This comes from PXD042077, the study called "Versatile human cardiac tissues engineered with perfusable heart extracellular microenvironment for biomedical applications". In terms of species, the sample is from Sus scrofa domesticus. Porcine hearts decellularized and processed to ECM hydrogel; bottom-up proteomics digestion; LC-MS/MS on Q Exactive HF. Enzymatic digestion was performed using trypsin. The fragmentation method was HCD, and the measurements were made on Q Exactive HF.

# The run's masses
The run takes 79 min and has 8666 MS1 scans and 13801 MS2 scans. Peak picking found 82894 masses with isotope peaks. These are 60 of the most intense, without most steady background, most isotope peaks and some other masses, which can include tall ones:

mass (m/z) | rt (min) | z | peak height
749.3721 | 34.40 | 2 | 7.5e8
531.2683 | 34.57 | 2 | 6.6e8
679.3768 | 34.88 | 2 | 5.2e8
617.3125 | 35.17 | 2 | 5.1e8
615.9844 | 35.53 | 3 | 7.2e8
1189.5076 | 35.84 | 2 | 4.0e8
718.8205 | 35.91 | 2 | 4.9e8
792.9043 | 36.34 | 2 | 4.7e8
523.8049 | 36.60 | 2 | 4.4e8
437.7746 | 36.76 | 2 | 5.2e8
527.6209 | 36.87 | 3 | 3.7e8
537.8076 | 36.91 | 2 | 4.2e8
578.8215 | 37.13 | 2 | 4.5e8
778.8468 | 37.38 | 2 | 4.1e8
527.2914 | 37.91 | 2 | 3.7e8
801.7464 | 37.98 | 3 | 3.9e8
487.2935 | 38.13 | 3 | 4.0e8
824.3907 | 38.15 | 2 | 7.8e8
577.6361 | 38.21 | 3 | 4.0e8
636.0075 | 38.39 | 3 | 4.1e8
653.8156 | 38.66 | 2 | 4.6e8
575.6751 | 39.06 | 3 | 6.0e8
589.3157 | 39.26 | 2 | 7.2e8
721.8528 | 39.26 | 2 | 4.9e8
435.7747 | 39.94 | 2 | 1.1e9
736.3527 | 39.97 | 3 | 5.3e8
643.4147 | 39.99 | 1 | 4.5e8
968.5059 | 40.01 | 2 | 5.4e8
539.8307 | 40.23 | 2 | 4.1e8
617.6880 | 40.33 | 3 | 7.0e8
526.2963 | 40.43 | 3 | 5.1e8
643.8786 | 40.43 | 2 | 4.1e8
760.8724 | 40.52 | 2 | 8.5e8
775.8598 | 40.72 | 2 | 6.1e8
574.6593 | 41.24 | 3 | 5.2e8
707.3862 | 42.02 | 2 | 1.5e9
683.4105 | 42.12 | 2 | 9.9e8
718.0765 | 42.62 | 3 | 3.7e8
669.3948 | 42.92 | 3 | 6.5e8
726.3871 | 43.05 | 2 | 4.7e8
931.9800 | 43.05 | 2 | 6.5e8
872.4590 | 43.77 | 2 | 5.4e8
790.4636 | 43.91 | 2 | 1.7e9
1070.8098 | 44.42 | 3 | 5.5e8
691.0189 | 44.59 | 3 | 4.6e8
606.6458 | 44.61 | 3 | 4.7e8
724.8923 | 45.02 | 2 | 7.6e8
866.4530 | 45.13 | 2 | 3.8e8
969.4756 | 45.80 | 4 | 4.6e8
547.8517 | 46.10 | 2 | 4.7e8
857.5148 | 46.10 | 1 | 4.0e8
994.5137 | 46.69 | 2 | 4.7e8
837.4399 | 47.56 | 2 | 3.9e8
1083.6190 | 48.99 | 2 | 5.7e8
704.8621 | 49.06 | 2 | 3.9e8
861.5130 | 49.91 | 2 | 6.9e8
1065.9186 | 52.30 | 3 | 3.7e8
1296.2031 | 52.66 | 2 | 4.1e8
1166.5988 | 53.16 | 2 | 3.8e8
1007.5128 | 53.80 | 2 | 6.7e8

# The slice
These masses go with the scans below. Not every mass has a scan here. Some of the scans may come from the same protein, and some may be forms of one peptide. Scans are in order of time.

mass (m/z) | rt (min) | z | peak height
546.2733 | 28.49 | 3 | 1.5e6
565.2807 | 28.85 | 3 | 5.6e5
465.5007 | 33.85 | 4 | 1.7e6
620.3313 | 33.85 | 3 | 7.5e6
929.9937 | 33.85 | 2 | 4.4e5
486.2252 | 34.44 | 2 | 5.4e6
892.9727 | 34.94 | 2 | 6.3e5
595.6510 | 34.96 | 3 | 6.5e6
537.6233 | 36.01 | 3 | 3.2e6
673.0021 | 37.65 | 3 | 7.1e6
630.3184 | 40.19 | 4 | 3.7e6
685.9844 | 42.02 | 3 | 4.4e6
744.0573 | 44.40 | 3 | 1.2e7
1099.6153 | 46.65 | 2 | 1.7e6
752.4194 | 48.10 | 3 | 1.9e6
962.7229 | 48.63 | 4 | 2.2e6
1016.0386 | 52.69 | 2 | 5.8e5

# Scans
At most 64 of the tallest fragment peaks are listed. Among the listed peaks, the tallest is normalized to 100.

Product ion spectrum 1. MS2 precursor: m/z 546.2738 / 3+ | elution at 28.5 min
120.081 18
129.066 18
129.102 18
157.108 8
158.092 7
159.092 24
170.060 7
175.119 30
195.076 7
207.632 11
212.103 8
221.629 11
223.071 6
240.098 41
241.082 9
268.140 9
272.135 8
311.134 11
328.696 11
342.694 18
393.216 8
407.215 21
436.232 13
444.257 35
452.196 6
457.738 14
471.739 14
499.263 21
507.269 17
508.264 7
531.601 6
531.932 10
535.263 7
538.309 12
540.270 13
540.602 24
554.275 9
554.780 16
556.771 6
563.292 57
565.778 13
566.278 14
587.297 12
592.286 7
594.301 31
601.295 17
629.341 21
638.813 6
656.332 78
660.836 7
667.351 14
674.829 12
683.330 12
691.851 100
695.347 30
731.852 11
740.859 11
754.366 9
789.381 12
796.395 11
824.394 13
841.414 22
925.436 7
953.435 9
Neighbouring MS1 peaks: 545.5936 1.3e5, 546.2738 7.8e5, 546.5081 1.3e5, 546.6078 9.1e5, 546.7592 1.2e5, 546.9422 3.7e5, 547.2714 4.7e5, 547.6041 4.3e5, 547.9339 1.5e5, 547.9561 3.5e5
Peaks accounted for: 120.081 imm. F | 157.108 b2^2 | 158.092 y1-NH3 | 175.119 y1 | 221.629 b3^2 | 272.135 y2-NH3 | 342.694 b5^2 | 407.215 b6^2 | 436.232 y3 | 471.739 b7^2 | 507.269 y4 | 538.309 b4-NH3 | 540.270 precursor-H2O^3 | 540.602 precursor-NH3^3 | 556.771 b9-H2O^2 | 565.778 b9^2 | 566.278 b9^2 iso1 | 592.286 b10-H2O^2 | 594.301 y5 | 601.295 b10^2 | 667.351 b5-NH3 | 674.829 b11^2 | 695.347 y6 | 731.852 b12^2 | 740.859 y12^2 | 796.395 b6-NH3 | 824.394 y7 | 925.436 b7-NH3 | 953.435 y8
Candidates, best first:
* RRELEEETSAFNR: near certain, 99%

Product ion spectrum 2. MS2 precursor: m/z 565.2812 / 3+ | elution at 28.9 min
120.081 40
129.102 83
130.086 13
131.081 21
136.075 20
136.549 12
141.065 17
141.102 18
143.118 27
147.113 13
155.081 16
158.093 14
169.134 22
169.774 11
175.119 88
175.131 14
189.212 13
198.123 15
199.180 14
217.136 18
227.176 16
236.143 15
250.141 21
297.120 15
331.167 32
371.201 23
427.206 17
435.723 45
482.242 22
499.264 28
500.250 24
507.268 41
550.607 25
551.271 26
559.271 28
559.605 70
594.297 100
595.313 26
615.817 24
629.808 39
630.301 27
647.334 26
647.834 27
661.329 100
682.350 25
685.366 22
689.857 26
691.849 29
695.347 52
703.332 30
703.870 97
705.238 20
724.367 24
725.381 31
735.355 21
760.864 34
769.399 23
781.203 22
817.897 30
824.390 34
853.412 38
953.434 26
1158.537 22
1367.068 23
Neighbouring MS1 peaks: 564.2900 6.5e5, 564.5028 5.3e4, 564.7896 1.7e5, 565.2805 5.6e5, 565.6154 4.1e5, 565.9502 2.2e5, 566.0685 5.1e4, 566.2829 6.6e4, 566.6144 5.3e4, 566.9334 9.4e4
Relative to scan 1, this peptide measures about 57.02 Da heavier. Shared peaks include scan 1's y1, y4, y5, y6, y7 and y8. Shifted by that mass, divided by the ion's charge: scan 1's b3^2 to 250.141, b5^2 to 371.201, b6^2 to 435.723, b7^2 to 500.250, b10^2 to 629.808.
Peaks accounted for: 120.081 imm. F | 158.093 y1-NH3 | 175.119 y1 | 250.141 b3^2 | 371.201 b5^2 | 427.206 b6-NH3^2 | 435.723 b6^2 | 482.242 b3-NH3 | 499.264 b3 | 500.250 b7^2 | 507.268 y4 | 559.271 precursor-H2O^3 | 559.605 precursor-NH3^3 | 594.297 y5 | 629.808 b10^2 | 695.347 y6 | 703.332 b11^2 | 724.367 b5-NH3 | 824.390 y7 | 853.412 b6-NH3 | 953.434 y8
Candidates, best first:
* [Carbamidomethyl]-RRELEEETSAFNR: likely, 65%

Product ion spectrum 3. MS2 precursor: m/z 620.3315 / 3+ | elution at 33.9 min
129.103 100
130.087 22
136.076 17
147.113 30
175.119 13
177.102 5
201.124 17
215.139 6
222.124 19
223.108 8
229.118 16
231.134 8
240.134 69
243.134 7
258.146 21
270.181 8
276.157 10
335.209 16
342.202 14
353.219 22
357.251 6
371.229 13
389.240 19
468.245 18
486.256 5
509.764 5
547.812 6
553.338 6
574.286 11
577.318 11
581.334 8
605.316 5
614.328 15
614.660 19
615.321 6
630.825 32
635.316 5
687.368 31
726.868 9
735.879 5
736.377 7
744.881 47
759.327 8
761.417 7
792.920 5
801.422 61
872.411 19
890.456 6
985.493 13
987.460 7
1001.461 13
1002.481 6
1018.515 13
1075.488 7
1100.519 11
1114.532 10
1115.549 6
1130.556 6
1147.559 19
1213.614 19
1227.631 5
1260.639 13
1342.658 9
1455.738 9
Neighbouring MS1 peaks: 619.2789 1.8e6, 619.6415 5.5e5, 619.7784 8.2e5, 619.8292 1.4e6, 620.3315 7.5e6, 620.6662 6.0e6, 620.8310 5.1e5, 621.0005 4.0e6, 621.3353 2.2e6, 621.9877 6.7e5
Peaks accounted for: 129.103 y1-H2O | 130.087 y1-NH3 | 147.113 y1 | 201.124 internal LD-CO | 215.139 internal LE-CO | 229.118 internal LD | 240.134 b2-H2O | 243.134 internal LE | 258.146 b2 | 276.157 y2 | 342.202 internal LDI | 353.219 b3-H2O | 371.229 b3 | 389.240 y3 | 468.245 b4-H2O | 486.256 b4 | 509.764 y8^2 | 574.286 y9^2 | 577.318 y14^3 | 581.334 b5-H2O | 605.316 y5 | 614.328 precursor-H2O^3 | 614.660 precursor-NH3^3 | 630.825 y10^2 | 687.368 y11^2 | 726.868 b12-H2O^2 | 735.879 b12^2 | 736.377 b12^2 iso1 | 744.881 y12^2 | 761.417 y6 | 801.422 y13^2 | 890.456 y7 | 1018.515 y8 | 1147.559 y9 | 1260.639 y10
Candidates, best first:
* EKLDILEQERTDLEK: near certain, 99%

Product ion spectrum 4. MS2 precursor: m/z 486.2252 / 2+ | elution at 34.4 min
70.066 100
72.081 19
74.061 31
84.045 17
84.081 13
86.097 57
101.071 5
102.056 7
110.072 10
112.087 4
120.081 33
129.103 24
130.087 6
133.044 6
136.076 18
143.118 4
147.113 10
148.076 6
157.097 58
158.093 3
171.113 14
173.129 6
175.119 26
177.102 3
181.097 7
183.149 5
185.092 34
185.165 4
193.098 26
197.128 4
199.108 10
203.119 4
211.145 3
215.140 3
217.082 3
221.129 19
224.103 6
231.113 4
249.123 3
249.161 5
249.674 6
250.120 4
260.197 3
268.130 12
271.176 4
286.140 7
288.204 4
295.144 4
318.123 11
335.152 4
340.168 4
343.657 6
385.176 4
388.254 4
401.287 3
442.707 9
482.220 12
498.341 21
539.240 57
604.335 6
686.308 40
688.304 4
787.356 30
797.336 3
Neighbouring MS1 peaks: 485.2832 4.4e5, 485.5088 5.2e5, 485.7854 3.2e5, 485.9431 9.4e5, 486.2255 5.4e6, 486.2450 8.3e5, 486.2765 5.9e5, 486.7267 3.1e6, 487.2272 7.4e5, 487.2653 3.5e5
Peaks accounted for: 70.066 imm. P | 74.061 imm. T | 112.087 imm. R-NH3 | 120.081 imm. F | 133.044 imm. C(cam) | 157.097 a2 | 158.093 y1-NH3 | 171.113 internal PT-CO | 175.119 y1 | 181.097 internal PT-H2O | 185.092 b2 | 199.108 internal PT | 221.129 internal TF-CO | 231.113 internal TF-H2O | 249.123 internal TF | 268.130 b3-H2O | 286.140 b3 | 318.123 y2-NH3 | 335.152 y2 | 343.657 y5^2 | 385.176 y6-H2O^2 | 442.707 y7^2 | 482.220 y3 | 539.240 y4 | 686.308 y5 | 787.356 y6 | 797.336 b7
Candidates, best first:
* SPTFGFC[Carbamidomethyl]R: near certain, 99%

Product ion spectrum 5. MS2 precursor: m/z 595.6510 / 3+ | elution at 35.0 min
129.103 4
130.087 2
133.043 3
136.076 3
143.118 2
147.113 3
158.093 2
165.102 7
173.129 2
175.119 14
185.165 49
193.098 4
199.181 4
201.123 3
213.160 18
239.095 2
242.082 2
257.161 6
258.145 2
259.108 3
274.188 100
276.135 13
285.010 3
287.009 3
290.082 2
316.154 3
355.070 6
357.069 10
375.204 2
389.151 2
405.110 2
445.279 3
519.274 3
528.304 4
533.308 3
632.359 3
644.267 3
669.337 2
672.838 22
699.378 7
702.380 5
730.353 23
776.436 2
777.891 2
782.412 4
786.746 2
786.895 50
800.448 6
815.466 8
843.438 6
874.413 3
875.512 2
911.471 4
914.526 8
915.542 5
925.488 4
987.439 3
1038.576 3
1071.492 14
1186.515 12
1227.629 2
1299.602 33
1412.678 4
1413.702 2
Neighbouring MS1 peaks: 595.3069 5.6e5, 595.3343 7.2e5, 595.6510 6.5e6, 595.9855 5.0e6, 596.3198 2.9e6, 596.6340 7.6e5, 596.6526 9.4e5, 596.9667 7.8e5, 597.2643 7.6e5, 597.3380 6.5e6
Peaks accounted for: 133.043 imm. C(cam) | 158.093 y1-NH3 | 173.129 internal LS-CO | 175.119 y1 | 185.165 a2 | 201.123 internal LS | 213.160 b2 | 257.161 y2-NH3 | 274.188 y2 | 290.082 internal C[Carbamidomethyl]E | 389.151 internal LDC[Carbamidomethyl] | 405.110 internal DC[Carbamidomethyl]E | 528.304 y9^2 | 672.838 y11^2 | 699.378 y6 | 730.353 b6 | 777.891 y13-H2O^2 | 786.895 y13^2 | 843.438 b7 | 925.488 y8-NH3 | 1038.576 y9-NH3
Candidates, best first:
* VILDC[Carbamidomethyl]ELSRPNVDVR: near certain, 99%

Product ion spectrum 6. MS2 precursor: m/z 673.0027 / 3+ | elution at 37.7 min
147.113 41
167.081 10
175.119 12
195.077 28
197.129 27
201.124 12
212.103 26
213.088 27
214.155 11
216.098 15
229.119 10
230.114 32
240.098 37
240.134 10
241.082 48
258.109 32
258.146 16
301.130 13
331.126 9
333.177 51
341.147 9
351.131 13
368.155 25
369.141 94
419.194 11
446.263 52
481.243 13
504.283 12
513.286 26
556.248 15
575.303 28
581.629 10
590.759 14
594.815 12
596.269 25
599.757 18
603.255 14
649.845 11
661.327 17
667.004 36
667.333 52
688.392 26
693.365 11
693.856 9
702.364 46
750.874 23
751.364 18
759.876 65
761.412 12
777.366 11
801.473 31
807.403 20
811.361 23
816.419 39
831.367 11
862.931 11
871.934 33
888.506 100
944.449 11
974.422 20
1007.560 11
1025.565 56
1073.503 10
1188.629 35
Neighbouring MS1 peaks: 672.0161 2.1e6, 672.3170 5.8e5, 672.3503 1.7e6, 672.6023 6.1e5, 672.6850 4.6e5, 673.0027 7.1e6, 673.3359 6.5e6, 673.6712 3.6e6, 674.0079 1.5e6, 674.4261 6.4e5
Peaks accounted for: 147.113 y1 | 201.124 internal SL | 216.098 internal SQ | 229.119 internal ID | 230.114 a2 | 240.098 b2-H2O | 241.082 b2-NH3 | 258.109 b2 | 258.146 y2-H2O | 301.130 internal YH | 331.126 internal DSQ | 333.177 y3 | 368.155 b3-H2O | 369.141 b3-NH3 | 446.263 y4 | 481.243 b4-H2O | 504.283 y9-H2O^2 | 513.286 y9^2 | 556.248 b9-H2O^2 | 575.303 y5 | 594.815 y10^2 | 596.269 b5-H2O | 599.757 b10-H2O^2 | 649.845 y11-H2O^2 | 667.004 precursor-H2O^3 | 667.333 precursor-NH3^3 | 688.392 y6 | 693.856 y12-NH3^2 | 702.364 y12^2 | 750.874 y13-H2O^2 | 751.364 y13-NH3^2 | 759.876 y13^2 | 777.366 b13-H2O^2 | 801.473 y7 | 811.361 b7-H2O | 816.419 y14^2 | 871.934 y15-NH3^2 | 888.506 y8 | 974.422 b8-H2O | 1007.560 y9-H2O | 1025.565 y9 | 1188.629 y10
Candidates, best first:
* QEQIDSQYHSLLELGEK: near certain, 99%

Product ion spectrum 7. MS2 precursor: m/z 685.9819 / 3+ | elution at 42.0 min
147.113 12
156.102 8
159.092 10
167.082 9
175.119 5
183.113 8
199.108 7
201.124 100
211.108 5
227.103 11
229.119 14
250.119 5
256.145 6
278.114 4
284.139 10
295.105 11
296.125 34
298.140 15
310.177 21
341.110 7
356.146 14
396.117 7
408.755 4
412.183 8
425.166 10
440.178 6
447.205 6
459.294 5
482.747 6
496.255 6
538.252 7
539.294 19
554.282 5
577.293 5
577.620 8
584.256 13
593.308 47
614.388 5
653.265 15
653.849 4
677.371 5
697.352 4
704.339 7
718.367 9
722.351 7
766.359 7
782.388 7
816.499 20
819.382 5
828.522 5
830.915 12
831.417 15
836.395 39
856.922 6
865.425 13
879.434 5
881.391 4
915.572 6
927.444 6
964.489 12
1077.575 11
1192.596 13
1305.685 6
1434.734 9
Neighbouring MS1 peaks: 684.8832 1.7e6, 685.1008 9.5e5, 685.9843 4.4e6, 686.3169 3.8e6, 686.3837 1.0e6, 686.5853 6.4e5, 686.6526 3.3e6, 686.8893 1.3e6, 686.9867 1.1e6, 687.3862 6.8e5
Peaks accounted for: -
Candidates, best first: unidentified

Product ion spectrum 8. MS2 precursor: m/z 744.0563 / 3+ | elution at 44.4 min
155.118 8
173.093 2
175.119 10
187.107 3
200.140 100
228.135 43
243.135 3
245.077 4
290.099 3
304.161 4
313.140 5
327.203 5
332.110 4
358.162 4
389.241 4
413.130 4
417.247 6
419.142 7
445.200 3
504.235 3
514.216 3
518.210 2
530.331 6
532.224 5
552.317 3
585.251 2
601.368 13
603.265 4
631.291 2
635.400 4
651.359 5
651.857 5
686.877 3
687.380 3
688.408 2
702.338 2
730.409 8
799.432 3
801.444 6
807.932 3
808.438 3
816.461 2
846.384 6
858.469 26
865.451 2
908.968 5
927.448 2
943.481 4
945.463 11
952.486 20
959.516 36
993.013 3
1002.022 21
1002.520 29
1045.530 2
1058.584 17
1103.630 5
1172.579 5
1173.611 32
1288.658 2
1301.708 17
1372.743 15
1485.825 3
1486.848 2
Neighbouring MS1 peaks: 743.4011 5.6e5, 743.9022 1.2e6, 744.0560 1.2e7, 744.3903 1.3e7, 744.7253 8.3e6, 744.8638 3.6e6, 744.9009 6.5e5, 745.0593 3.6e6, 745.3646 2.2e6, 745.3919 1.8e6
Peaks accounted for: 175.119 y1 | 187.107 internal VS | 200.140 a2 | 228.135 b2 | 243.135 internal EL | 245.077 internal DE | 290.099 internal SSD | 304.161 y2 | 327.203 b3 | 332.110 internal SDE | 358.162 internal DEL | 417.247 y3 | 419.142 internal SSDE | 530.331 y4 | 601.368 y5 | 651.359 y12^2 | 651.857 y12^2 iso1 | 686.877 y13^2 | 687.380 y13^2 iso1 | 730.409 y6 | 799.432 y15-NH3^2 | 801.444 y7 | 807.932 y15^2 | 808.438 y15^2 iso1 | 858.469 y8 | 865.451 y16^2 | 908.968 y17^2 | 943.481 y18-H2O^2 | 952.486 y18^2 | 959.516 y9 | 993.013 y19-H2O^2 | 1002.022 y19^2 | 1002.520 y19^2 iso1 | 1058.584 y10 | 1172.579 b11 | 1173.611 y11 | 1301.708 y12 | 1372.743 y13 | 1485.825 y14
Candidates, best first:
* [Carbamidomethyl]-GLVSSDELAKDVTGAEALLER: likely, 70%

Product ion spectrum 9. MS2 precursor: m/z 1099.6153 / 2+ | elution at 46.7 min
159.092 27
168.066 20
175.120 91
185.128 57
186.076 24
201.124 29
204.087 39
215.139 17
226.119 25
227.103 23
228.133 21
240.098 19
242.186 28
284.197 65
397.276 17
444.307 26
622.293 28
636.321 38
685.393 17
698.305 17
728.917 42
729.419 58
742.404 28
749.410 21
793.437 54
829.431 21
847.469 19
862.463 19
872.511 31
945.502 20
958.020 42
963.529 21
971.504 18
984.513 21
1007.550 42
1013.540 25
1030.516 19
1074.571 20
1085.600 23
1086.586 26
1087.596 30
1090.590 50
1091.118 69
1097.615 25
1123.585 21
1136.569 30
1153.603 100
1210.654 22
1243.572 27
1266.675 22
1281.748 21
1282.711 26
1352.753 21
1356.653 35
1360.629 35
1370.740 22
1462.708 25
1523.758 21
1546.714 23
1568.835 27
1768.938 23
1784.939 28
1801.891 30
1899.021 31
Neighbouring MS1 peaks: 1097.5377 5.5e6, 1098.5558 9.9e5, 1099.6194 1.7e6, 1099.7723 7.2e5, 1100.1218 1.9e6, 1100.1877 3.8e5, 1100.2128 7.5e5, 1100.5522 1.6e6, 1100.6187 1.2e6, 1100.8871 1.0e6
Peaks accounted for: 159.092 imm. W | 175.120 y1 | 185.128 b2 | 201.124 internal LS | 284.197 b3 | 397.276 b4 | 444.307 y3 | 685.393 y11^2 | 728.917 y12^2 | 729.419 y12^2 iso1 | 742.404 b7 | 793.437 y13^2 | 829.431 b8 | 872.511 y6 | 958.020 y16^2 | 971.504 b10 | 984.513 y7-NH3 | 1007.550 y17^2 | 1097.615 y8-NH3 | 1281.748 y10-NH3 | 1352.753 y11-NH3 | 1568.835 y13-NH3 | 1784.939 y15-NH3
Candidates, best first:
* LAVLSEESAALLELWELRR: near certain, 99%

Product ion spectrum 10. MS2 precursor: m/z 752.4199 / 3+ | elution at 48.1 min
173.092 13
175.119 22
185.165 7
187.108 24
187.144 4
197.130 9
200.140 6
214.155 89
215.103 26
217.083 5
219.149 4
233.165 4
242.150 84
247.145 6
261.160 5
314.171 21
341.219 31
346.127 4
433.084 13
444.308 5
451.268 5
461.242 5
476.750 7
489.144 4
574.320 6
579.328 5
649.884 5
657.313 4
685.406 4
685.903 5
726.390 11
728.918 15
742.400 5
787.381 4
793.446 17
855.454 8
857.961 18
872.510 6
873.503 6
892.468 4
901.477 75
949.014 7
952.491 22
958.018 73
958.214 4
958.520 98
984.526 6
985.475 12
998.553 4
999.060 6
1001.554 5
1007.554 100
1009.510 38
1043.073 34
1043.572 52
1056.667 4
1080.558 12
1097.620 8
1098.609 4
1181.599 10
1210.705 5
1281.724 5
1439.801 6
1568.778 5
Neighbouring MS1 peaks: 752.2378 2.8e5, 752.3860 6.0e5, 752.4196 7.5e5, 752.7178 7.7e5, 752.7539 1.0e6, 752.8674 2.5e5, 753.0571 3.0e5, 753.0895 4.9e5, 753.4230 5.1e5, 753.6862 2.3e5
Relative to scan 9, the neutral mass is about 57.02 Da heavier. The peaks in common include that scan's y1, y3, y6, y11^2, y12^2, y13^2, y16^2 and y17^2. Shifted by that mass: scan 9's b2 to 242.150, b3 to 341.219.
Peaks accounted for: 175.119 y1 | 214.155 a2 | 217.083 internal SE | 242.150 b2 | 341.219 b3 | 346.127 internal SEE | 444.308 y3 | 649.884 y10^2 | 685.406 y11^2 | 685.903 y11^2 iso1 | 728.918 y12^2 | 742.400 y5-NH3 | 793.446 y13^2 | 857.961 y14^2 | 872.510 y6 | 892.468 y15-H2O^2 | 901.477 y15^2 | 949.014 y16-H2O^2 | 958.018 y16^2 | 958.520 y16^2 iso1 | 984.526 y7-NH3 | 998.553 y17-H2O^2 | 999.060 y17-H2O^2 iso1 | 1001.554 y7 | 1007.554 y17^2 | 1043.073 y18^2 | 1043.572 y18^2 iso1 | 1097.620 y8-NH3 | 1210.705 y9-NH3 | 1281.724 y10-NH3 | 1439.801 y12-NH3
Candidates, best first:
* [Carbamidomethyl]-LAVLSEESAALLELWELRR: likely, 80%

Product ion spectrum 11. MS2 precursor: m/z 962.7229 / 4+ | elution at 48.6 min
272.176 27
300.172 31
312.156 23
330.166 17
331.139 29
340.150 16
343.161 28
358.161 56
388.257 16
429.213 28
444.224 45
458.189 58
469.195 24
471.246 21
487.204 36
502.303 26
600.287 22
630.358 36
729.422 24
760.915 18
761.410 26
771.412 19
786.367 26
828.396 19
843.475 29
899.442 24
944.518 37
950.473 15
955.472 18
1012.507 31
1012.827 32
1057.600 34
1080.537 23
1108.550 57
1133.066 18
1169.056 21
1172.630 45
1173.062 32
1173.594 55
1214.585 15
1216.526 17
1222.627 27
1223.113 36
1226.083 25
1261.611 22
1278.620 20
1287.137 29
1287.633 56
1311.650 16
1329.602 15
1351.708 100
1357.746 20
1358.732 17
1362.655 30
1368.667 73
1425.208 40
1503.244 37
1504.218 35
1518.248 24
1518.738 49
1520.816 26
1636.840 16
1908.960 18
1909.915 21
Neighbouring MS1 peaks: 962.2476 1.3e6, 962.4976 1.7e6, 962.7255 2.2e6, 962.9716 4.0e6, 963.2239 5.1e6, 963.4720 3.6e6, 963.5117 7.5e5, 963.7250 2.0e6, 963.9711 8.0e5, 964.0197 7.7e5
Peaks accounted for: 272.176 internal LW-CO | 300.172 internal LW | 312.156 internal DLT-H2O | 330.166 internal DLT | 340.150 internal EDI-H2O | 343.161 b3 | 358.161 internal EDI | 388.257 y3 | 429.213 internal ELW | 458.189 b4 | 471.246 internal DIEL | 487.204 internal EDIE | 502.303 y4 | 630.358 y5 | 729.422 y6 | 760.915 y13^2 | 761.410 y13^2 iso1 | 843.475 y7 | 944.518 y8 | 950.473 y25^3 | 1012.507 y26^3 | 1057.600 y9 | 1108.550 y20^2 | 1172.630 y10 | 1173.062 y21^2 | 1222.627 y22^2 | 1278.620 y23-NH3^2 | 1287.137 y23^2 | 1287.633 y23^2 iso1 | 1329.602 b23-H2O^2 | 1357.746 y12 | 1368.667 y24^2 | 1425.208 y25^2 | 1518.248 y26^2 | 1518.738 y26^2 iso1 | 1520.816 y13 | 1908.960 y17
Candidates, best first:
* NVEDIELWLYEVEGHLASDDYGKDLTNVQNLQK: near certain, 99%

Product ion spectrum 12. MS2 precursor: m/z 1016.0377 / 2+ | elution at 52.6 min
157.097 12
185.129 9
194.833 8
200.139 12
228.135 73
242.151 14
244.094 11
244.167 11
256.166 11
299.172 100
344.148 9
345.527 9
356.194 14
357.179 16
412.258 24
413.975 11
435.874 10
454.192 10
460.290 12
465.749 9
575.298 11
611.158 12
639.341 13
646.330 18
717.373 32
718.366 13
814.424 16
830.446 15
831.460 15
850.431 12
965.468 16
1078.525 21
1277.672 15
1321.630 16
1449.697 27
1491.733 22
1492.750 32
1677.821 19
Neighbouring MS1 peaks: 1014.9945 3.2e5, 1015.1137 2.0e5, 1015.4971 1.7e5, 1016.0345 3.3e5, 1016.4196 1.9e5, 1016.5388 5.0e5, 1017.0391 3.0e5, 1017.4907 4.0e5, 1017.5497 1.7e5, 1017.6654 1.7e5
Peaks accounted for: 157.097 b1 | 185.129 internal AL | 200.139 a2 | 228.135 b2 | 242.151 internal LQ | 244.094 internal DQ | 256.166 internal AAL | 299.172 b3 | 357.179 internal DQL | 412.258 b4 | 575.298 y5 | 646.330 y6 | 717.373 y7 | 830.446 y8 | 1491.733 y14
Candidates, best first:
* [Carbamyl]-IAALQSFADQLIAAGHYAK: very likely, 90%

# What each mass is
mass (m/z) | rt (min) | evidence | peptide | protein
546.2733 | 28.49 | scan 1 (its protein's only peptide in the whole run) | RRELEEETSAFNR | Septin-type G domain-containing protein (A0A8D0U2U0) (rests on one peptide)
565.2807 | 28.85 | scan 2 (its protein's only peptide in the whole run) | [Carbamidomethyl]-RRELEEETSAFNR (uncertain) | Septin-type G domain-containing protein (A0A8D0U2U0), if the peptide is right (rests on one peptide)
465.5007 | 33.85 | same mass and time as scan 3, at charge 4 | EKLDILEQERTDLEK | SPTAN1
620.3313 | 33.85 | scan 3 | EKLDILEQERTDLEK | SPTAN1
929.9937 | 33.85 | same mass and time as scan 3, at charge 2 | EKLDILEQERTDLEK | SPTAN1
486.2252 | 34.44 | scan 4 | SPTFGFC[Carbamidomethyl]R | HRG
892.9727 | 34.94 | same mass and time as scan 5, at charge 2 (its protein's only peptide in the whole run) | VILDC[Carbamidomethyl]ELSRPNVDVR | OBSCN (rests on one peptide)
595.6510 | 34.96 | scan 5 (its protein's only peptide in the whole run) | VILDC[Carbamidomethyl]ELSRPNVDVR | OBSCN (rests on one peptide)
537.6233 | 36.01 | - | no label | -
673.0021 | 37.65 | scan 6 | QEQIDSQYHSLLELGEK | a variant or close relative of SPTAN1
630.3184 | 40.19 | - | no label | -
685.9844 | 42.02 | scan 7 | no label | -
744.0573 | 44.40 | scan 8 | [Carbamidomethyl]-GLVSSDELAKDVTGAEALLER (uncertain) | SPTAN1, if the peptide is right
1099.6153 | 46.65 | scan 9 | LAVLSEESAALLELWELRR | SPTAN1
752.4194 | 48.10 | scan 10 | [Carbamidomethyl]-LAVLSEESAALLELWELRR (uncertain) | SPTAN1, if the peptide is right
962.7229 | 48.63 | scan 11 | NVEDIELWLYEVEGHLASDDYGKDLTNVQNLQK | SPTAN1
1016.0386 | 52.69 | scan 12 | [Carbamyl]-IAALQSFADQLIAAGHYAK | SPTAN1

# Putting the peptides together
- Scans 3, 6, 9, 11 and 12: 5 peptides of Spectrin alpha chain, non-erythrocytic 1 (SPTAN1, A0A8D1ZZX4) or of its close relatives. Scans 8 and 10 may belong here too.